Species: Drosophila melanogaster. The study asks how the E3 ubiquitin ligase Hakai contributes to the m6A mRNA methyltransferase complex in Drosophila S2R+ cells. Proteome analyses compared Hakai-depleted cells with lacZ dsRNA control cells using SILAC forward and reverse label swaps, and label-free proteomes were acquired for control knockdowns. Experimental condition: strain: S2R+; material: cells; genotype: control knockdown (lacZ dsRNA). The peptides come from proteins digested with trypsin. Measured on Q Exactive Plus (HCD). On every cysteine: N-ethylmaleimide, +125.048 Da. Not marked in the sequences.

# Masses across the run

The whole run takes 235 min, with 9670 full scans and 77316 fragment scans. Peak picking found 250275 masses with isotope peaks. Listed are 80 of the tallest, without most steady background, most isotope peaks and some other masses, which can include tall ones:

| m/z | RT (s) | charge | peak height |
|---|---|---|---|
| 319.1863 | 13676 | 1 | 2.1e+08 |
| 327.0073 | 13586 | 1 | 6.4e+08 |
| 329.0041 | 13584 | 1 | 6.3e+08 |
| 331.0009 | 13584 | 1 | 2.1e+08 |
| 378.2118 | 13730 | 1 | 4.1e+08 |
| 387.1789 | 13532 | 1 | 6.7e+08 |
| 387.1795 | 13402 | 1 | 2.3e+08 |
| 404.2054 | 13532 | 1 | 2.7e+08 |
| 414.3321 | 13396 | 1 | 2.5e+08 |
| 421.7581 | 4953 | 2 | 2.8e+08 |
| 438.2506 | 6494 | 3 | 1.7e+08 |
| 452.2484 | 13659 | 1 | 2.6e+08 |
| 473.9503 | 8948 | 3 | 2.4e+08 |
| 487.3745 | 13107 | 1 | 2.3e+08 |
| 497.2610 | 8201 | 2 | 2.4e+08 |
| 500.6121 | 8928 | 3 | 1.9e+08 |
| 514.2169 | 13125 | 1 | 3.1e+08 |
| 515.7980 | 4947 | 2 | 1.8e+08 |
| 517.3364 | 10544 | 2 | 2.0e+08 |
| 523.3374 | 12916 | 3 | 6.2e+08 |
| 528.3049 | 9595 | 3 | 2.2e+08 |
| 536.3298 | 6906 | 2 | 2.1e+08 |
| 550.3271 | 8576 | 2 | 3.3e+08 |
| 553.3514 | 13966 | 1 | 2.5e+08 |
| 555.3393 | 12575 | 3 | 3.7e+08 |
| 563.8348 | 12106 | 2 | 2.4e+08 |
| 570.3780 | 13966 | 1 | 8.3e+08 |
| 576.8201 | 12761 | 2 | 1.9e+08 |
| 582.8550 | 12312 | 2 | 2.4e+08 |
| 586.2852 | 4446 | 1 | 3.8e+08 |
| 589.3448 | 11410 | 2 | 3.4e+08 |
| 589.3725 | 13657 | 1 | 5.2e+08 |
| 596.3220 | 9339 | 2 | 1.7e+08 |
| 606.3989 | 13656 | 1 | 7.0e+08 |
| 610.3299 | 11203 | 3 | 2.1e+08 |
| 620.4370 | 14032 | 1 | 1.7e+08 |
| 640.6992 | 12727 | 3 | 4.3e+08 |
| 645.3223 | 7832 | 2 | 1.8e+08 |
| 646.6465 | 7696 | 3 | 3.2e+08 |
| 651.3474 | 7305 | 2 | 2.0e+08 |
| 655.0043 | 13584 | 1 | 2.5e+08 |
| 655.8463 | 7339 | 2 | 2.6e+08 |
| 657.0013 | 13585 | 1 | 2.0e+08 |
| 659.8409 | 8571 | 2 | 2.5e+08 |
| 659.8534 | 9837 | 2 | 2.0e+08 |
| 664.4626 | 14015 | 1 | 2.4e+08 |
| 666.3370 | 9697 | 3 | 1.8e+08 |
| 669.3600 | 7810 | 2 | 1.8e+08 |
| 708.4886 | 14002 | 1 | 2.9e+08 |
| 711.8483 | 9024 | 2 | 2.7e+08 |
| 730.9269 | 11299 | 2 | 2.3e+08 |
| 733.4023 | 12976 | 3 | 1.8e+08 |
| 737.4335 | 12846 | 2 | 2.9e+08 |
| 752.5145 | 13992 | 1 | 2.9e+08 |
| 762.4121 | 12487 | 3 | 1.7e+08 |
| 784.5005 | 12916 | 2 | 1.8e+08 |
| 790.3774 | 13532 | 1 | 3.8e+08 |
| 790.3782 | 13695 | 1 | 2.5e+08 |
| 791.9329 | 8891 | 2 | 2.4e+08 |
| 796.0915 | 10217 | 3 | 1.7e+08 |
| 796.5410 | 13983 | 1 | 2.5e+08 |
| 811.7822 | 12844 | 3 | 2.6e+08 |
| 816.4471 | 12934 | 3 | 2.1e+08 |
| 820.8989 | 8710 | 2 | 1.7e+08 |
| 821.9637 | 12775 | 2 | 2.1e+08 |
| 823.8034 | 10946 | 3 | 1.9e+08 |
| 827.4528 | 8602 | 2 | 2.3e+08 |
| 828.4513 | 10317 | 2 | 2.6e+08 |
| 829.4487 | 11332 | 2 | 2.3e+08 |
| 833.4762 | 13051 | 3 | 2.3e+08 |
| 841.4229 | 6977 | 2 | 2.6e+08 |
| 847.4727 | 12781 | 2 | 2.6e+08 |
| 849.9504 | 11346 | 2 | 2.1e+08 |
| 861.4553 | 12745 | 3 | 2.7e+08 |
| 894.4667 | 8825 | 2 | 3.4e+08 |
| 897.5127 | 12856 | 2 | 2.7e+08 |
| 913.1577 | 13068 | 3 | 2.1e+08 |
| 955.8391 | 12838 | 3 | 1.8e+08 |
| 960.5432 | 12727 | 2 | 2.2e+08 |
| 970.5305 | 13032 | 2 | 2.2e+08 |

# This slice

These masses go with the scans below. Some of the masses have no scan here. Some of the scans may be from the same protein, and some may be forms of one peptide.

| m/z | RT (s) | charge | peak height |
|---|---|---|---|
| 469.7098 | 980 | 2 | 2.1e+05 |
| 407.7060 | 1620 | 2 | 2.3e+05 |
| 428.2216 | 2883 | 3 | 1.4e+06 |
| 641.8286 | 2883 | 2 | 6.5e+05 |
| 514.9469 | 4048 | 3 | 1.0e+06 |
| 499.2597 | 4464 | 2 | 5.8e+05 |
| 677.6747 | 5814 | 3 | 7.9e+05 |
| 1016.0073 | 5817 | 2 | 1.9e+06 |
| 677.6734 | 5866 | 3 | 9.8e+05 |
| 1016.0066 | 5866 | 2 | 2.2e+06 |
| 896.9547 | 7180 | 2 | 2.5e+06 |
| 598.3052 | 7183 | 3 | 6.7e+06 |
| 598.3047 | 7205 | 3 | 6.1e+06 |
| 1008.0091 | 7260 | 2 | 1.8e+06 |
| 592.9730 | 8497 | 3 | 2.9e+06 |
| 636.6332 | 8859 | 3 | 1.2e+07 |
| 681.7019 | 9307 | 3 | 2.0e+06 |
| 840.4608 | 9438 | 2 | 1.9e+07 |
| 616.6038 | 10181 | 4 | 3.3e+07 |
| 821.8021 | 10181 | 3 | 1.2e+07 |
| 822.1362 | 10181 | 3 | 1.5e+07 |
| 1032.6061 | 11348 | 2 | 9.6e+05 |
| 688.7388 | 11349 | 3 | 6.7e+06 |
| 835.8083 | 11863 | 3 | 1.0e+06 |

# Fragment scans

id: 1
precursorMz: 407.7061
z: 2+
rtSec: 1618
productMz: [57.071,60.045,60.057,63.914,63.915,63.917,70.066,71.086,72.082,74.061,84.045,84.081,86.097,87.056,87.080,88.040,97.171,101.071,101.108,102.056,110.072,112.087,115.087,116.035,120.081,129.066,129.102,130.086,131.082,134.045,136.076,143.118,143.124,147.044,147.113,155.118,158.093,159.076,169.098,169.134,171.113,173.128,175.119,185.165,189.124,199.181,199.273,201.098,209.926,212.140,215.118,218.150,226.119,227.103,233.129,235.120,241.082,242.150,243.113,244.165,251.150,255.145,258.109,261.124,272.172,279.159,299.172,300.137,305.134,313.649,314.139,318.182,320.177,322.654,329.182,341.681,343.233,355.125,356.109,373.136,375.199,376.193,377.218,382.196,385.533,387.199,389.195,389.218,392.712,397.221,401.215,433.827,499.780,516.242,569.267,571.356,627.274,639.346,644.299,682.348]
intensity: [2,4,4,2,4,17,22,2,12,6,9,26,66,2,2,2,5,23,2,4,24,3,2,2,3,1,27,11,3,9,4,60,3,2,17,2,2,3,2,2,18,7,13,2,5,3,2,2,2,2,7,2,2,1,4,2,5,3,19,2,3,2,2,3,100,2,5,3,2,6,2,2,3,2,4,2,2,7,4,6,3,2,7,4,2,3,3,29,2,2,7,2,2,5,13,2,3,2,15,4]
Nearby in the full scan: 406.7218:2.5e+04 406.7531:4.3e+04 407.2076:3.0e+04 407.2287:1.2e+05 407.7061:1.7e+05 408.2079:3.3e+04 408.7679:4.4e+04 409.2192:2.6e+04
Peptide candidates:
1) GLQEDPR	probable
From: ATP-dependent helicase brm (brm, P25439)
Fragment matches: y1 175.119, y2 272.172, y3 387.199, y4 516.242, y5 644.299, y5^2+ 322.654, b2 171.113, b3 299.172, y1-NH3 158.093, y2-NH3 255.145, y5-NH3 627.274, y5-H2O^2+ 313.649, y5-NH3^2+ 314.139, a2 143.118, LQ internal 242.150, QE internal 258.109, QED-H2O internal 355.125, QED internal 373.136, immonium P 70.066, immonium E-H2O 84.045, immonium L/I 86.097, immonium D 88.040, immonium Q 101.071, immonium E 102.056, immonium R-NH3 112.087

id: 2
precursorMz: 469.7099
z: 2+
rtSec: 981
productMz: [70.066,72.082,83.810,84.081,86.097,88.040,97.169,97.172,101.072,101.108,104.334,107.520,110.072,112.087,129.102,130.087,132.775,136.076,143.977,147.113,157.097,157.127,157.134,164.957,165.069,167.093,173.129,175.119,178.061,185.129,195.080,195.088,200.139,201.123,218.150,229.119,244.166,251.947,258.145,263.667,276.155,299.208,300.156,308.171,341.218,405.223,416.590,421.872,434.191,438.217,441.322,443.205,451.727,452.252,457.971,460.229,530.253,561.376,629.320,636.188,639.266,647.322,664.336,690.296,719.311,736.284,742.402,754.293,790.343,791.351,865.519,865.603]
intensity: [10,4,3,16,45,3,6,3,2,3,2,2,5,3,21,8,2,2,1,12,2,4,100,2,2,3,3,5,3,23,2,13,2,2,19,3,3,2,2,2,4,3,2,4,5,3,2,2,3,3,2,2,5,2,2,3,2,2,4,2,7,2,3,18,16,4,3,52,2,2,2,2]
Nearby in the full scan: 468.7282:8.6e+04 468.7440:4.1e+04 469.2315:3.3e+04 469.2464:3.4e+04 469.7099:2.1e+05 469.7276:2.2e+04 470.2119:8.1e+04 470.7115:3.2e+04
Peptide candidates:
1) AIDSM[+15.9949]EEK	confident
From: ATP-dependent helicase brm (brm, P25439)
Fragment matches: y1 147.113, y2 276.155, y5 639.266, y6 754.293, y7^2+ 434.191, b2 185.129, b3 300.156, y1-H2O 129.102, y1-NH3 130.087, y2-H2O 258.145, y6-CH4SO 690.296, y6-H2O 736.284, a2 157.134, ID-CO internal 201.123, ID internal 229.119, immonium K-NH3 84.081, immonium L/I 86.097, immonium D 88.040, immonium K 101.108

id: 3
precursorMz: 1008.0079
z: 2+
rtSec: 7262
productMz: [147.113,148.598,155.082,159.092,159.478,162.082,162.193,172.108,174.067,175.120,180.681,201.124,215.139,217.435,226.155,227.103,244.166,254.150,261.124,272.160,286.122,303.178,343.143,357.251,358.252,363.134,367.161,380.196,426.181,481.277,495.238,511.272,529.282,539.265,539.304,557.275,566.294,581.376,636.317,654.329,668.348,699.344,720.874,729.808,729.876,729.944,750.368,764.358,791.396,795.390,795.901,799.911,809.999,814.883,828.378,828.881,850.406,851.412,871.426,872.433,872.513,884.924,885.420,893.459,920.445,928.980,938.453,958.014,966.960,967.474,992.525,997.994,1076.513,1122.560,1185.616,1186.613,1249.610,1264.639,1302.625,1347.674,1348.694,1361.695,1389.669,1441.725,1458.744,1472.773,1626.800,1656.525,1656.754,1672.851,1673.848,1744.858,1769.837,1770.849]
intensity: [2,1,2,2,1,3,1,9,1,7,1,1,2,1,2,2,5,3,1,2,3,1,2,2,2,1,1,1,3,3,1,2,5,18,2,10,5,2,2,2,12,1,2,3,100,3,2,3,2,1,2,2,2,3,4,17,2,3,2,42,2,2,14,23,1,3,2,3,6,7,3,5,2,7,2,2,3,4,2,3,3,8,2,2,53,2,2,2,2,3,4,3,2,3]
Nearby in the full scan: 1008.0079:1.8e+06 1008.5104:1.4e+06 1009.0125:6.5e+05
Peptide candidates:
1) GTLPGMPPGSQVPQPGGGPQR	confident
From: ATP-dependent helicase brm (brm, P25439)
Fragment matches: y1 175.120, y2 303.178, y7 668.348, y9 893.459, y10 992.525, y13 1264.639, y14 1361.695, y15 1458.744, y15^2+ 729.876, y16^2+ 795.390, y18^2+ 872.433, y19^2+ 928.980, b3 272.160, b6 557.275, b7 654.329, b12 1122.560, b14 1347.674, y15-NH3 1441.725, y15-H2O^2+ 720.874, b3-H2O 254.150, b6-H2O 539.265, b7-H2O 636.317, a3 244.166, a6 529.282, PG internal 155.082, TL internal 215.139, PGM internal 286.122, PQPG internal 380.196, PPGSQV internal 566.294

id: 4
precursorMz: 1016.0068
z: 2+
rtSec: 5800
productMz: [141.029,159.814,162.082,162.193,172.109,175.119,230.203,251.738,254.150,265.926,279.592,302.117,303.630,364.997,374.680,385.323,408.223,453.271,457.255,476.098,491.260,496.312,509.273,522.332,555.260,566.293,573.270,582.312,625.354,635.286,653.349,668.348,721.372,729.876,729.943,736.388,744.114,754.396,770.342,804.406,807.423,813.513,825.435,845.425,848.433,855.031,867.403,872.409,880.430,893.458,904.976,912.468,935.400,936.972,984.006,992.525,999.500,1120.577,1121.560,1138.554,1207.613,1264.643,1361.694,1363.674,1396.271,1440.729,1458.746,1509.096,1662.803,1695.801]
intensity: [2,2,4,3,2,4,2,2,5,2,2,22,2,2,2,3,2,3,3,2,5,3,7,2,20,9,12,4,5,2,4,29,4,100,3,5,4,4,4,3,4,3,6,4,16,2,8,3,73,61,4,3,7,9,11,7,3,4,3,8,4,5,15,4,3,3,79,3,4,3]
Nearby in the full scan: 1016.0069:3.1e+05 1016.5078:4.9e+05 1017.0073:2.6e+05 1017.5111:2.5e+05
Against scan 3, this peptide measures about 16.00 Da heavier. Recurring here: scan 3's y1, y7, y9, y10, y13, y14, y15 and y15^2+. Shifted by that mass, divided by the ion's charge: scan 3's b6 to 573.270, b12 to 1138.554, b14 to 1363.674, y18^2+ to 880.430, y19^2+ to 936.972.
Peptide candidates:
1) GTLPGM[+15.9949]PPGSQVPQPGGGPQR	confident
From: ATP-dependent helicase brm (brm, P25439)
Fragment matches: y1 175.119, y4 457.255, y7 668.348, y9 893.458, y10 992.525, y11 1120.577, y12 1207.613, y13 1264.643, y14 1361.694, y15 1458.746, y15^2+ 729.876, y17 1662.803, y18^2+ 880.430, y19^2+ 936.972, b6 573.270, b12 1138.554, b14 1363.674, y15-H2O 1440.729, y18-CH4SO^2+ 848.433, y19-CH4SO^2+ 904.976, b3-H2O 254.150, b5-H2O 408.223, b6-CH4SO 509.273, b6-H2O 555.260, prec-CH4SO^2+ 984.006, PGM[+15.9949] internal 302.117, PPGSQV internal 566.293

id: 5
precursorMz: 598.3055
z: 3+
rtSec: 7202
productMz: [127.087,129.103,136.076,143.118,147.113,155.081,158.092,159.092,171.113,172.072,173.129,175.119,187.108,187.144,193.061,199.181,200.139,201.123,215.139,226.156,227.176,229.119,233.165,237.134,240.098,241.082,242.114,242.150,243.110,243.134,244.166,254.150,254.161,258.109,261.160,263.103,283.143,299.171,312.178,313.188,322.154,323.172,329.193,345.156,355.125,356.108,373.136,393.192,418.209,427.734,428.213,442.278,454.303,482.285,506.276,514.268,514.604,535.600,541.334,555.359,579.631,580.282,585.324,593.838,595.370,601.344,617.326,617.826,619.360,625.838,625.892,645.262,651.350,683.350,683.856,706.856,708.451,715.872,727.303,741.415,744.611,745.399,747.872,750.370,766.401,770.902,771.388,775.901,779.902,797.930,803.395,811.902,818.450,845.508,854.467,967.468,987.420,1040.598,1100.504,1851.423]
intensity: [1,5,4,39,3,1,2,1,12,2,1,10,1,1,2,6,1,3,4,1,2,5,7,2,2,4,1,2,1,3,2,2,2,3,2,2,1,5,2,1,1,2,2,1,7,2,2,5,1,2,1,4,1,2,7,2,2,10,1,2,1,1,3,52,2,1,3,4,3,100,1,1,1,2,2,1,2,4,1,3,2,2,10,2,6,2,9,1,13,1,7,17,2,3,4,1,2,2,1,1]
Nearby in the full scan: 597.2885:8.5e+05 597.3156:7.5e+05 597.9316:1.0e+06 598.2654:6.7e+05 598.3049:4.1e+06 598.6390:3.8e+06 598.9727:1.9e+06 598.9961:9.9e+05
Relative to scan 1, this peptide measures about 978.50 Da heavier. Recurring here: scan 1's b2, b3 and y1. Shifted by that mass, divided by the ion's charge: that scan's y5^2+ to 811.902 (y13^2+ here).
Peptide candidates:
1) GLQEDPRYSQLLAM[+15.9949]R	confident
From: ATP-dependent helicase brm (brm, P25439)
Fragment matches: y1 175.119, y2 322.154, y3 393.192, y4 506.276, y5 619.360, y10^2+ 625.838, y11^2+ 683.350, y12^2+ 747.872, y13^2+ 811.902, b2 171.113, b3 299.171, b4 428.213, y1-NH3 158.092, y3-CH4SO 329.193, y4-CH4SO 442.278, y5-CH4SO 555.359, y10-CH4SO^2+ 593.838, y10-NH3^2+ 617.326, y11-CH4SO^2+ 651.350, y12-CH4SO^2+ 715.872, y13-CH4SO^2+ 779.902, y13-NH3^2+ 803.395, a2 143.118, LL-CO internal 199.181, LL internal 227.176, QE-H2O internal 240.098, LQ internal 242.150, PR internal 254.161, QE internal 258.109, QED-H2O internal 355.125, QED internal 373.136, PRYSQL internal 745.399, immonium Y 136.076, y10-NH3^2+ M+1 617.826, y11^2+ M+1 683.856

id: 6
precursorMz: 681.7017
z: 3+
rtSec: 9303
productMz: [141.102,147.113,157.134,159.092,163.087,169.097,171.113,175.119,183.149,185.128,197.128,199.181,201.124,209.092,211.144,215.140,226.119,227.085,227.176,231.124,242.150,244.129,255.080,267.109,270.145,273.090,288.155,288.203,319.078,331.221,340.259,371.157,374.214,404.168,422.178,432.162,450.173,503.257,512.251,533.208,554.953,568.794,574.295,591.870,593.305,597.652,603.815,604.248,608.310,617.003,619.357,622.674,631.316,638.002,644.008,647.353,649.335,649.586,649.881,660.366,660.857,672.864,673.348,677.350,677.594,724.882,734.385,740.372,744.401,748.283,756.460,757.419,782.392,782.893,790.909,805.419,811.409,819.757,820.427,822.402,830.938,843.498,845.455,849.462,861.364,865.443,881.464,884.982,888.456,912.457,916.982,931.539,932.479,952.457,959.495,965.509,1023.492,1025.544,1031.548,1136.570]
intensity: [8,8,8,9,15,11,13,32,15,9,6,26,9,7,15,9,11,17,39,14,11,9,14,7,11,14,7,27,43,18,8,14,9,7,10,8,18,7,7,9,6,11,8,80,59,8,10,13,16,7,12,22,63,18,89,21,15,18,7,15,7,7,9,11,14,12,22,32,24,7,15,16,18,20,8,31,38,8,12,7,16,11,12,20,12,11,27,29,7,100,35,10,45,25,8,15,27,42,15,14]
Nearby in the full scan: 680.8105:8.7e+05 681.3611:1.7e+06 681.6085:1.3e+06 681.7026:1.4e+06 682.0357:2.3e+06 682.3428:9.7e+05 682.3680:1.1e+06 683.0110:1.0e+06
Peptide candidates:
1) LPATM[+15.9949]SEDLRLQAAIELR	probable
From: ATP-dependent helicase brm (brm, P25439)
Fragment matches: y1 175.119, y2 288.203, y10^2+ 591.870, y13^2+ 757.419, y14^2+ 830.938, y15^2+ 881.464, y16^2+ 916.982, y17^2+ 965.509, y17^3+ 644.008, b2 211.144, b8 861.364, y15-CH4SO^2+ 849.462, y16-CH4SO^2+ 884.982, b5-H2O 512.251, b12-H2O^2+ 677.350, b15-NH3^2+ 805.419, a2 183.149, prec-CH4SO^3+ 660.366

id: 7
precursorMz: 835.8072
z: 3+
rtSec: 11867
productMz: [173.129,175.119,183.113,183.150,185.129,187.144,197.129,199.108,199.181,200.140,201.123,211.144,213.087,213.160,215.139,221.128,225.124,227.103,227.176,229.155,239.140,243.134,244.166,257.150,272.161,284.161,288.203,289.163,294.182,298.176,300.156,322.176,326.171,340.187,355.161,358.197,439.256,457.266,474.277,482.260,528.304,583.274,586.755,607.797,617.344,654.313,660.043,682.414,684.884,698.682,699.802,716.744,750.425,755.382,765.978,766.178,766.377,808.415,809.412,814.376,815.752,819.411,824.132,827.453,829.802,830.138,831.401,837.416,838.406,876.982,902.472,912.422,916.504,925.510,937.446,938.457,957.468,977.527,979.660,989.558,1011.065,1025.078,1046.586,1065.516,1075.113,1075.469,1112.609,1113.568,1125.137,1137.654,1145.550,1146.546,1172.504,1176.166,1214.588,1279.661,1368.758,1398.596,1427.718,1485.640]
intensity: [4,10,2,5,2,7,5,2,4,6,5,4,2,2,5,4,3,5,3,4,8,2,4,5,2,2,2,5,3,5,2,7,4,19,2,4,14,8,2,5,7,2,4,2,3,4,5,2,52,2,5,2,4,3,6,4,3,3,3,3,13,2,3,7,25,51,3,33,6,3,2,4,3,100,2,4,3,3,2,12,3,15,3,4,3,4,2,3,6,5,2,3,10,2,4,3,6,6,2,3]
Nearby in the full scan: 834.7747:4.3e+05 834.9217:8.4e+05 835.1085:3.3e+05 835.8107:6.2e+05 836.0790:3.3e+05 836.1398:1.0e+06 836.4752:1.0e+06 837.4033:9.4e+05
Peptide candidates:
1) [+42.0106]-ITTVAKPVGLDPITLLQERENR	probable
From: ATP-dependent helicase brm (brm, P25439)
Fragment matches: y1 175.119, y2 289.163, y6 831.401, y11 1368.758, y11^2+ 684.884, y14^2+ 827.453, y15^2+ 876.982, y16^2+ 925.510, y17^2+ 989.558, y18^2+ 1025.078, y19^3+ 716.744, y20^2+ 1125.137, y20^3+ 750.425, b2 257.150, b3 358.197, b4 457.266, b5 528.304, b11 1137.654, y6-NH3 814.376, y16-H2O^2+ 916.504, b2-H2O 239.140, b3-H2O 340.187, b4-H2O 439.256, a2 229.155, prec-H2O^3+ 829.802, prec-NH3^3+ 830.138, TV-CO internal 173.129, TV-H2O internal 183.113, PI-CO internal 183.150, IT-CO internal 187.144, PV internal 197.129, LL-CO internal 199.181, AK internal 200.140, TV internal 201.123, PI internal 211.144, DP internal 213.087, IT internal 215.139, LL internal 227.176, TVA internal 272.161, LDP internal 326.171, PVGLD internal 482.260

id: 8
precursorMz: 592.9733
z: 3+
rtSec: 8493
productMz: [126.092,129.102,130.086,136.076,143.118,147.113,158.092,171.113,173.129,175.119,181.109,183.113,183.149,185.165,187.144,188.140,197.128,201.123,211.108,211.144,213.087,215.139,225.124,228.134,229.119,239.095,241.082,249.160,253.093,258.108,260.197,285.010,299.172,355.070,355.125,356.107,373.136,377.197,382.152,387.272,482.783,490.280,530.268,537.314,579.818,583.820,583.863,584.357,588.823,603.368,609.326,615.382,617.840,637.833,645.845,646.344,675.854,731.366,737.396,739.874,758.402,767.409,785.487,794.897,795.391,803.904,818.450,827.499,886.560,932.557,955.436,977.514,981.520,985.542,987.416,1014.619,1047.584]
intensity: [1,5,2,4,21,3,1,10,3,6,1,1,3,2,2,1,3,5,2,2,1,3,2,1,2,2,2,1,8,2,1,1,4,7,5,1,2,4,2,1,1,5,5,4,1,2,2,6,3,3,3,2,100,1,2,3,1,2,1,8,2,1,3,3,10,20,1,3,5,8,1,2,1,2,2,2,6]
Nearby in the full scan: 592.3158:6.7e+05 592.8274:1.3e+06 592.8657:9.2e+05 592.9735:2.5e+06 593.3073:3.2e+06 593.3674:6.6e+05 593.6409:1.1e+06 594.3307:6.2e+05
Against scan 5, this peptide measures about 16.00 Da lighter. Shared peaks include that scan's b2, b3 and y1. Moved by the same mass, divided by the ion's charge: that scan's y3 to 377.197, y4 to 490.280, y5 to 603.368, y10^2+ to 617.840, y12^2+ to 739.874.
Peptide candidates:
1) GLQEDPRYSQLLAMR	confident
From: ATP-dependent helicase brm (brm, P25439)
Fragment matches: y1 175.119, y3 377.197, y4 490.280, y5 603.368, y7 818.450, y8 981.520, y10^2+ 617.840, y12^2+ 739.874, y13^2+ 803.904, b2 171.113, b3 299.172, y1-NH3 158.092, y10-NH3^2+ 609.326, y12-NH3^2+ 731.366, y13-H2O^2+ 794.897, y13-NH3^2+ 795.391, a2 143.118, DP internal 213.087, QE internal 258.108, QED-H2O internal 355.125, QED internal 373.136, immonium Y 136.076

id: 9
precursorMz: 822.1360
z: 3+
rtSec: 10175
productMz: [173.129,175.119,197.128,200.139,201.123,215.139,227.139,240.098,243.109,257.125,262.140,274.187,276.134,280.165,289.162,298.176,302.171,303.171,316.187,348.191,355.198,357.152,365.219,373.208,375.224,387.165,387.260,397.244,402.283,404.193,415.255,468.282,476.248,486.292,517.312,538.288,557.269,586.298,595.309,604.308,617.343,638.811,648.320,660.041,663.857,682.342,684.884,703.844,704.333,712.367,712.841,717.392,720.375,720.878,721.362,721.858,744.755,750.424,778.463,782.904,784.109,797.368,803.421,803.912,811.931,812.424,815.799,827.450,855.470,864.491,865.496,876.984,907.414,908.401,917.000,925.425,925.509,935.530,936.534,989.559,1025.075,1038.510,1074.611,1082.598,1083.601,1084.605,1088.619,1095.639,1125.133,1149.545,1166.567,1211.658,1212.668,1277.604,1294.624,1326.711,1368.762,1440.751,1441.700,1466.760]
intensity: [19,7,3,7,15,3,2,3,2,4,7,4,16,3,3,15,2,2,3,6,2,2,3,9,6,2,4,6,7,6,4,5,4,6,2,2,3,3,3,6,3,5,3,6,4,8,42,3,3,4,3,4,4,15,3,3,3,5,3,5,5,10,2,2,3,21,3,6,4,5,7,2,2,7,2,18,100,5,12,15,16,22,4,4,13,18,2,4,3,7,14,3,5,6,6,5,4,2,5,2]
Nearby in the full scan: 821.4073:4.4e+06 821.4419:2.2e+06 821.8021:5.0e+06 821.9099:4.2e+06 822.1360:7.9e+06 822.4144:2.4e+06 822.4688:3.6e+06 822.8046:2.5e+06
Peptide candidates:
1) ITTVAKPVGLDPITLLQERENR isolated at M+1	probable
From: ATP-dependent helicase brm (brm, P25439)
Fragment matches: y1 175.119, y2 289.162, y11 1368.762, y11^2+ 684.884, y14^2+ 827.450, y15^2+ 876.984, y16^2+ 925.509, y17^2+ 989.559, y18^2+ 1025.075, y19^2+ 1074.611, y20^2+ 1125.133, y20^3+ 750.424, y21^3+ 784.109, b2 215.139, b3 316.187, b4 415.255, b5 486.292, b11 1095.639, y12-NH3 1466.760, y16-NH3^2+ 917.000, b2-H2O 197.128, b3-H2O 298.176, b4-H2O 397.244, b5-H2O 468.282, a4 387.260, prec-H2O^3+ 815.799, TTV internal 302.171, TTVA internal 373.208

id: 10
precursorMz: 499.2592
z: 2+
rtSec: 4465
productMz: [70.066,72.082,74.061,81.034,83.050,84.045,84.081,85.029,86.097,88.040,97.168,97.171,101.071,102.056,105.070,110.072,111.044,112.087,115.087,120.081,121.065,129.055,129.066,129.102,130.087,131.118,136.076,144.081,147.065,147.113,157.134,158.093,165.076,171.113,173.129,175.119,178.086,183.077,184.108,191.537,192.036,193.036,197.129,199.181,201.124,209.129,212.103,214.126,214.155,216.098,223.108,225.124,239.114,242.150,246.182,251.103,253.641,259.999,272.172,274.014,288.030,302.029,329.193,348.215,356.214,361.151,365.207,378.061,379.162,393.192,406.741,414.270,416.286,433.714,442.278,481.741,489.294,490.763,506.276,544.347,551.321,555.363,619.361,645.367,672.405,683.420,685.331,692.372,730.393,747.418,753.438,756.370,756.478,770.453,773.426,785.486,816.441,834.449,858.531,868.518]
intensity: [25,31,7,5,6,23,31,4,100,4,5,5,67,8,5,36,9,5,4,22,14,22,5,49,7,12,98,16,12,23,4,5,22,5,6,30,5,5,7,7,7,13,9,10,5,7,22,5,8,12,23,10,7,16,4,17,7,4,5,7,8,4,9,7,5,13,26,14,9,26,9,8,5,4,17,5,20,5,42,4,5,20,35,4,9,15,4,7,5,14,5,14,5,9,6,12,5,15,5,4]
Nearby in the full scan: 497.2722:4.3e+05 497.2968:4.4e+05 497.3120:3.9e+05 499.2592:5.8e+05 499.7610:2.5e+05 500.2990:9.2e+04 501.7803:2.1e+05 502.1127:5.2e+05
Against scan 5, the neutral mass is about 795.39 Da lighter. Shared peaks include scan 5's y1, y3, y4 and y5.
Peptide candidates:
1) YSQLLAM[+15.9949]R	confident
From: ATP-dependent helicase brm (brm, P25439)
Fragment matches: y1 175.119, y3 393.192, y4 506.276, y4^2+ 253.641, y5 619.361, y6 747.418, y7 834.449, b2 251.103, b3 379.162, y1-NH3 158.093, y3-CH4SO 329.193, y4-CH4SO 442.278, y5-CH4SO 555.363, y6-CH4SO 683.420, y6-NH3 730.393, y7-CH4SO 770.453, y7-H2O 816.441, b3-H2O 361.151, a2 223.108, immonium Q-NH3 84.045, immonium L/I 86.097, immonium Q 101.071, immonium R-NH3 112.087, immonium Y 136.076

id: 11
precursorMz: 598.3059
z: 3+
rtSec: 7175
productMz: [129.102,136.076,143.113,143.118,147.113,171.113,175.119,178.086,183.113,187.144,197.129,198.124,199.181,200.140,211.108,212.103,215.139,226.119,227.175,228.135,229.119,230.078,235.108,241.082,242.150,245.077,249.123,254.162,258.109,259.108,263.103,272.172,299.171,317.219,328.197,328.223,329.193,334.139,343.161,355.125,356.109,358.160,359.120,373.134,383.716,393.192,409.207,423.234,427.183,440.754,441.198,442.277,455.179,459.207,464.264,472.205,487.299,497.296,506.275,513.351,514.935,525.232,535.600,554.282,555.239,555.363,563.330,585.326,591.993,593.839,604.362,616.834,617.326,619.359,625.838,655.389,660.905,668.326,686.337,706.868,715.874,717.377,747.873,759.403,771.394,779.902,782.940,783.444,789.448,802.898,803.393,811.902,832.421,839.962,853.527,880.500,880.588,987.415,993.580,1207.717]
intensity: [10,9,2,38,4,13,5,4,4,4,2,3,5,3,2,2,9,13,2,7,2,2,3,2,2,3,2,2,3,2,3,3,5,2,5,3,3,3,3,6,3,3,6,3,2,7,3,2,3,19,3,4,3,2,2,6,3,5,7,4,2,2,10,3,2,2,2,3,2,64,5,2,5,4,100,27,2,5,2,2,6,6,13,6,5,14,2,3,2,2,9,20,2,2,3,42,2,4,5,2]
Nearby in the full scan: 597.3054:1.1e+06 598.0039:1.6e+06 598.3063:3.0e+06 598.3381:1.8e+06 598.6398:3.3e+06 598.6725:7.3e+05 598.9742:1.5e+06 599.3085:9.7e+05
The same precursor as scan 5 and at about the same time. The peaks in common include scan 5's b3, y1, y3, y4, y5, y10^2+, y12^2+ and y13^2+.
Peptide candidates:
1) GLQEDPRYSQLLAM[+15.9949]R	confident
From: ATP-dependent helicase brm (brm, P25439)
Fragment matches: y1 175.119, y3 393.192, y4 506.275, y5 619.359, y10^2+ 625.838, y12^2+ 747.873, y13^2+ 811.902, b2 171.113, b3 299.171, y3-CH4SO 329.193, y4-CH4SO 442.277, y5-CH4SO 555.363, y10-CH4SO^2+ 593.839, y10-H2O^2+ 616.834, y10-NH3^2+ 617.326, y12-CH4SO^2+ 715.874, y13-CH4SO^2+ 779.902, y13-H2O^2+ 802.898, y13-NH3^2+ 803.393, b5-H2O 525.232, a2 143.118, QED-H2O internal 355.125, QED internal 373.134, immonium Y 136.076
Probable co-eluting peptide: INDEITIIPQPASKPR [z=3] - b2 228.135, y2 272.172, b3 343.161, b4 472.205, y4 487.299, y6 655.389, b6 686.337, y7 783.444, y8 880.500, y9 993.580, y11 1207.717

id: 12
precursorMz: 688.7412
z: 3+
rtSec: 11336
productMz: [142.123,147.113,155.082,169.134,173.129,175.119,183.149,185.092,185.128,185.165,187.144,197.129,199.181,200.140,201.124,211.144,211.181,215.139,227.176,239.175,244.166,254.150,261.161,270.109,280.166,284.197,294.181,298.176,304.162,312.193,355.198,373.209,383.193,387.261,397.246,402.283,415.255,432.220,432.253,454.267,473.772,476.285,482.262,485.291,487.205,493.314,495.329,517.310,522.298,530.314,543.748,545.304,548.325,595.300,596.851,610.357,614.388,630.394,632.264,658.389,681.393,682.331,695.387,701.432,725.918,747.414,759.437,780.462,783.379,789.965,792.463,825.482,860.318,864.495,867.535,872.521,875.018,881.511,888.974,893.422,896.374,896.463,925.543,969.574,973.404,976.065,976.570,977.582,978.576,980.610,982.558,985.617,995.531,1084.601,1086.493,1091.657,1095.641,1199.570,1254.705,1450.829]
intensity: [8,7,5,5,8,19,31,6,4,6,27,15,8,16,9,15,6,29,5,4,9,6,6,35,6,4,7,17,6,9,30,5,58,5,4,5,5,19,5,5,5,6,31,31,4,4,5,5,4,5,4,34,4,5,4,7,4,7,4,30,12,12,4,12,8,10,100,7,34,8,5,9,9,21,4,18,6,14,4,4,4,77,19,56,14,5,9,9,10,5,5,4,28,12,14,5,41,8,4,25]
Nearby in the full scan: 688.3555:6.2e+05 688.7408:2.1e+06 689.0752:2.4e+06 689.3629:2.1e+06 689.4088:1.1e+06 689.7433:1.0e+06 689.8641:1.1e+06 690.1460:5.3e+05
Peptide candidates:
1) ITTVAKPVGLDPITLLQER	confident
From: ATP-dependent helicase brm (brm, P25439)
Fragment matches: y1 175.119, y2 304.162, y3 432.220, y4 545.304, y5 658.389, y6 759.437, y7 872.521, y8 969.574, y8^2+ 485.291, y9 1084.601, y11 1254.705, y13 1450.829, y13^2+ 725.918, y14^2+ 789.965, y15^2+ 825.482, y16^2+ 875.018, y17^2+ 925.543, y18^2+ 976.065, b2 215.139, b4 415.255, b6 614.388, b9 867.535, b10 980.610, b11 1095.641, b11^2+ 548.325, b12^2+ 596.851, y8-H2O^2+ 476.285, b2-H2O 197.129, b3-H2O 298.176, b4-H2O 397.246, a2 187.144, a4 387.261, TV-CO internal 173.129, PI-CO internal 183.149, LL-CO internal 199.181, AK internal 200.140, TV internal 201.124, PI internal 211.144, LL internal 227.176, PVG internal 254.150, PIT-H2O internal 294.181, PIT internal 312.193, TTVA internal 373.209, GLDP internal 383.193, PVGLD internal 482.262, y18^2+ M+1 976.570

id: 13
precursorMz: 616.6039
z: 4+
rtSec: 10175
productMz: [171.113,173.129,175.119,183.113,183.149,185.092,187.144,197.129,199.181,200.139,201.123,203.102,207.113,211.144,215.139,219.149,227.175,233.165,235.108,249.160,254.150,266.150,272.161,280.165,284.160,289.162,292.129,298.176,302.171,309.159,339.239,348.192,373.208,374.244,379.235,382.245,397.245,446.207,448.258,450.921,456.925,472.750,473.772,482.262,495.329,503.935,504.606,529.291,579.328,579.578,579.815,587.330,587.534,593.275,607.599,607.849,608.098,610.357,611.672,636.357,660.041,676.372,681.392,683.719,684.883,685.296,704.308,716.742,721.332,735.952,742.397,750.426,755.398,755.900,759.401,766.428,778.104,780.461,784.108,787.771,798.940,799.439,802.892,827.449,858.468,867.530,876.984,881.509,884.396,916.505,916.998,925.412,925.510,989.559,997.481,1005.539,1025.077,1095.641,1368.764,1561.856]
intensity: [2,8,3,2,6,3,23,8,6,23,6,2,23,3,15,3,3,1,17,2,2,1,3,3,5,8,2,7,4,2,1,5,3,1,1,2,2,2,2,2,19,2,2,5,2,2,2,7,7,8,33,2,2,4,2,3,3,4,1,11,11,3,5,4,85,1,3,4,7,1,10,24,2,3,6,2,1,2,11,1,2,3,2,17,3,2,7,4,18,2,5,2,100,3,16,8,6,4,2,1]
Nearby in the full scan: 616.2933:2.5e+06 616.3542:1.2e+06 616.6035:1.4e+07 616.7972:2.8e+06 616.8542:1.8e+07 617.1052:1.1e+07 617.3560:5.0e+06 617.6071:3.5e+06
Against scan 7, this peptide measures about 42.01 Da lighter. Shared peaks include scan 7's y11^2+, y14^2+, y15^2+, y16^2+, y17^2+, y18^2+, y19^3+ and y20^3+. Shifted by that mass: scan 7's b2 to 215.139, b11 to 1095.641.
Peptide candidates:
1) ITTVAKPVGLDPITLLQERENR	confident
From: ATP-dependent helicase brm (brm, P25439)
Fragment matches: y1 175.119, y2 289.162, y7^2+ 472.750, y8^2+ 529.291, y9^2+ 579.815, y10^2+ 636.357, y11 1368.764, y11^2+ 684.883, y11^3+ 456.925, y12^2+ 742.397, y13^2+ 798.940, y14^2+ 827.449, y15^2+ 876.984, y16^2+ 925.510, y17^2+ 989.559, y17^3+ 660.041, y18^2+ 1025.077, y18^3+ 683.719, y19^3+ 716.742, y20^3+ 750.426, y21^3+ 784.108, b2 215.139, b9 867.530, b11 1095.641, y11-NH3^2+ 676.372, y16-H2O^2+ 916.505, y16-NH3^2+ 916.998, b2-H2O 197.129, b3-H2O 298.176, b4-H2O 397.245, a2 187.144, VA internal 171.113, TV-CO internal 173.129, TV-H2O internal 183.113, PI-CO internal 183.149, TT-H2O internal 185.092, AK internal 200.139, TV internal 201.123, TT internal 203.102, PI internal 211.144, PVG internal 254.150, TVA internal 272.161, TTV-H2O internal 284.160, TTV internal 302.171, TTVA internal 373.208, KPVG internal 382.245, PVGLD internal 482.262, y13^2+ M+1 799.439
Probable co-eluting peptide: IIFVDADAIVR [z=2] - b2 227.175, b3 374.244, y7 759.401, y8 858.468, y9 1005.539

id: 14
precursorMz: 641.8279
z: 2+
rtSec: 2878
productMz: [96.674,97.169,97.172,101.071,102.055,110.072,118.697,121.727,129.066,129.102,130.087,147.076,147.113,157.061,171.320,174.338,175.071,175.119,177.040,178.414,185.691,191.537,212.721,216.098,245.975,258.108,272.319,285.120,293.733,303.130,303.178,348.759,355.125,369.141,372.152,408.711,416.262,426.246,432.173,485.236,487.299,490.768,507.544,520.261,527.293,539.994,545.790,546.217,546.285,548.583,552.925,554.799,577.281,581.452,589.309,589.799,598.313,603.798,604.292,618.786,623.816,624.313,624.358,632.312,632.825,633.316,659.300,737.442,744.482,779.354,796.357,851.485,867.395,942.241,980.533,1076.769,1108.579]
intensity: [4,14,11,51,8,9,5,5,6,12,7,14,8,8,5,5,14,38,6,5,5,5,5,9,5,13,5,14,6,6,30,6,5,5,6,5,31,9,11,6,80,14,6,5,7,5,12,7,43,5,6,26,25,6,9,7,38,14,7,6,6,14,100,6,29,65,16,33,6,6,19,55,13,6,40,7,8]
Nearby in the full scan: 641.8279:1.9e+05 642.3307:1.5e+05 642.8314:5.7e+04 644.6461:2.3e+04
Peptide candidates:
1) SSQENLHALQR	confident
From: ATP-dependent helicase brm (brm, P25439)
Fragment matches: y1 175.119, y2 303.178, y3 416.262, y4 487.299, y5 624.358, y6 737.442, y7 851.485, y7^2+ 426.246, y8 980.533, y8^2+ 490.768, y9 1108.579, y9^2+ 554.799, y10^2+ 598.313, b2 175.071, b3 303.130, b4 432.173, b5 546.217, b6 659.300, b7 796.357, b8 867.395, y9-H2O^2+ 545.790, y9-NH3^2+ 546.285, y10-H2O^2+ 589.309, y10-NH3^2+ 589.799, b2-H2O 157.061, b3-H2O 285.120, a2 147.076, prec-H2O^2+ 632.825, prec-NH3^2+ 633.316, SQ internal 216.098, QE internal 258.108, QEN internal 372.152, QENL internal 485.236, immonium Q 101.071, immonium E 102.055, immonium H 110.072

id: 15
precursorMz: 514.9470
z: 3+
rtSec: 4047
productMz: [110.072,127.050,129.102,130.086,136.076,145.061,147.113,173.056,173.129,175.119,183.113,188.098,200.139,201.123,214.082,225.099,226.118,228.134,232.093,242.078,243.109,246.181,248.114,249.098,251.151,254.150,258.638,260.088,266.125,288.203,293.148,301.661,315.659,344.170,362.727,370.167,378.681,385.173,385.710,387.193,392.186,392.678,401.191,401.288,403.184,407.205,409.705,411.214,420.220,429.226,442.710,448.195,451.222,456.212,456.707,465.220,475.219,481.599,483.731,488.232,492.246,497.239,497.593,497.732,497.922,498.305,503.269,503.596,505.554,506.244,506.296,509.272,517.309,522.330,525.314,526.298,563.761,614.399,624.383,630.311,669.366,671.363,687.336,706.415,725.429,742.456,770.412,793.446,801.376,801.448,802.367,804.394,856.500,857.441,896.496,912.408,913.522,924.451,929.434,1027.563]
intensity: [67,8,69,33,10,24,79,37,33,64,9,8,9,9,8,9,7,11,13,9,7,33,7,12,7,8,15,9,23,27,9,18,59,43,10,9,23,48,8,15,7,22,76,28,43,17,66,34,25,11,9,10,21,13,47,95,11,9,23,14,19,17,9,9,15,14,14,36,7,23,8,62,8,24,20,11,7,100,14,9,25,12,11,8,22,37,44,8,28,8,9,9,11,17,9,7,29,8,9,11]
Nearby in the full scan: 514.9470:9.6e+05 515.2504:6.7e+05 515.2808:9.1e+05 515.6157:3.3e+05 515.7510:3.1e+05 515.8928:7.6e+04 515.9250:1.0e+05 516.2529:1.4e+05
Peptide candidates:
1) HQHLNGNQVNLLR	confident
From: ATP-dependent helicase brm (brm, P25439)
Fragment matches: y1 175.119, y2 288.203, y3 401.288, y5 614.399, y6 742.456, y7 856.500, y8 913.522, y9 1027.563, b2 266.125, b3 403.184, b4^2+ 258.638, b5 630.311, b5^2+ 315.659, b6 687.336, b6^2+ 344.170, b7 801.376, b7^2+ 401.191, b8 929.434, b8^2+ 465.220, y4-NH3 498.305, y6-NH3 725.429, y8-NH3 896.496, b2-H2O 248.114, b2-NH3 249.098, b3-H2O 385.173, b7-H2O^2+ 392.186, b7-NH3^2+ 392.678, b8-NH3 912.408, b8-H2O^2+ 456.212, b8-NH3^2+ 456.707, b9-NH3^2+ 506.244, prec-NH3^3+ 509.272, LN-CO internal 200.139, LN internal 228.134, NQ internal 243.109, HL internal 251.151, immonium H 110.072

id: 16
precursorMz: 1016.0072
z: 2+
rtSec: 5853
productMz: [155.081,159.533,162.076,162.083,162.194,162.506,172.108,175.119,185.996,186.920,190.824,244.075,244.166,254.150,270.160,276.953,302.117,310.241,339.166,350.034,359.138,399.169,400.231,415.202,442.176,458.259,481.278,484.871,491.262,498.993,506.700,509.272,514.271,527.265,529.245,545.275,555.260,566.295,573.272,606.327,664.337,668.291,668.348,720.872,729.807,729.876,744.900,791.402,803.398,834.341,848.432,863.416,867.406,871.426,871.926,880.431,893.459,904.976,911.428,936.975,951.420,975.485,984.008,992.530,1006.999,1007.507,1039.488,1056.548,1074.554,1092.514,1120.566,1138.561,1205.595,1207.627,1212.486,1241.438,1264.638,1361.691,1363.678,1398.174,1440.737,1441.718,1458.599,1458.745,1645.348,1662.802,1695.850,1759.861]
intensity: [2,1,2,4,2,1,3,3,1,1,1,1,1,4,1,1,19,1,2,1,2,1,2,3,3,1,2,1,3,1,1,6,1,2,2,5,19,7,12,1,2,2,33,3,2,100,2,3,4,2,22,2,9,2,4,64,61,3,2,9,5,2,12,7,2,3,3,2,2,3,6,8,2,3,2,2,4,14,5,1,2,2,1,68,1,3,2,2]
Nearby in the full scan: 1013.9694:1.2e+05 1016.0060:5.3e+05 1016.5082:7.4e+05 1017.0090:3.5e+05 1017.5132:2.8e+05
The same precursor as scan 4. Recurring here: that scan's y12, y13, y14, y15, y15^2+, y17, y18^2+ and y19^2+.
Peptide candidates:
1) GTLPGM[+15.9949]PPGSQVPQPGGGPQR	confident
From: ATP-dependent helicase brm (brm, P25439)
Fragment matches: y1 175.119, y3 400.231, y5 514.271, y7 668.348, y9 893.459, y10 992.530, y12 1207.627, y13 1264.638, y14 1361.691, y15 1458.745, y15^2+ 729.876, y16^2+ 803.398, y17 1662.802, y18 1759.861, y18^2+ 880.431, y19^2+ 936.975, b6 573.272, b10 911.428, b11 1039.488, b12 1138.561, b14 1363.678, y15-H2O 1440.737, y15-NH3 1441.718, y15-H2O^2+ 720.872, y18-CH4SO 1695.850, y18-CH4SO^2+ 848.432, y18-H2O^2+ 871.426, y18-NH3^2+ 871.926, y19-CH4SO^2+ 904.976, b3-H2O 254.150, b6-CH4SO 509.272, b6-H2O 555.260, b7-CH4SO 606.327, b11-CH4SO 975.485, b12-CH4SO 1074.554, a3 244.166, a6 545.275, prec-CH4SO^2+ 984.008, prec-H2O^2+ 1006.999, PG internal 155.081, PGM[+15.9949] internal 302.117, PPGS internal 339.166, PGM[+15.9949]P internal 399.169, LPGM[+15.9949] internal 415.202, PPGSQV internal 566.295, prec-H2O^2+ M+1 1007.507

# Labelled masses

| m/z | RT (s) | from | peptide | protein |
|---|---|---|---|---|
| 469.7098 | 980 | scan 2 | AIDSM[+15.9949]EEK | brm |
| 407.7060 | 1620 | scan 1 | GLQEDPR | brm |
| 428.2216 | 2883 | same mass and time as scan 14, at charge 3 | SSQENLHALQR | brm |
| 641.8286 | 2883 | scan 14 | SSQENLHALQR | brm |
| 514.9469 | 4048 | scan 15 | HQHLNGNQVNLLR | brm |
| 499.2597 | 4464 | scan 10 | YSQLLAM[+15.9949]R | brm |
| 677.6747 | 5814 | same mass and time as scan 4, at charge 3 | GTLPGM[+15.9949]PPGSQVPQPGGGPQR | brm |
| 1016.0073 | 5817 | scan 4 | GTLPGM[+15.9949]PPGSQVPQPGGGPQR | brm |
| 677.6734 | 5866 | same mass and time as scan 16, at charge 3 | GTLPGM[+15.9949]PPGSQVPQPGGGPQR | brm |
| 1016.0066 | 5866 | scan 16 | GTLPGM[+15.9949]PPGSQVPQPGGGPQR | brm |
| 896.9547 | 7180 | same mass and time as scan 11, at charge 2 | GLQEDPRYSQLLAM[+15.9949]R | brm |
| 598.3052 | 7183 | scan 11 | GLQEDPRYSQLLAM[+15.9949]R | brm |
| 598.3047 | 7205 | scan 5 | GLQEDPRYSQLLAM[+15.9949]R | brm |
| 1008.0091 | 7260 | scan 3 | GTLPGMPPGSQVPQPGGGPQR | brm |
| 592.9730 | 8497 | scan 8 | GLQEDPRYSQLLAMR | brm |
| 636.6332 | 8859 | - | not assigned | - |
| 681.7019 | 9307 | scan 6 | LPATM[+15.9949]SEDLRLQAAIELR | brm |
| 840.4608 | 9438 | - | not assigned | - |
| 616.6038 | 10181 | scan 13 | ITTVAKPVGLDPITLLQERENR | brm |
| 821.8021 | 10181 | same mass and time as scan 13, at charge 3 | ITTVAKPVGLDPITLLQERENR | brm |
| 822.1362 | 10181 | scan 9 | ITTVAKPVGLDPITLLQERENR isolated at M+1 | brm |
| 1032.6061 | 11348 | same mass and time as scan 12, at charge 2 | ITTVAKPVGLDPITLLQER | brm |
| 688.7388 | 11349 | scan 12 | ITTVAKPVGLDPITLLQER | brm |
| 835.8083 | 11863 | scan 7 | [+42.0106]-ITTVAKPVGLDPITLLQERENR | brm |

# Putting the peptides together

- Scans 1, 2, 3, 4, 5, 6, 7, 8, 9, 10, 11, 12, 13, 14, 15 and 16: 10 peptides of ATP-dependent helicase brm (brm, P25439). These scans cover residues 133-166, 171-183, 358-378, 393-414 and 429-446 of its 1638 residues.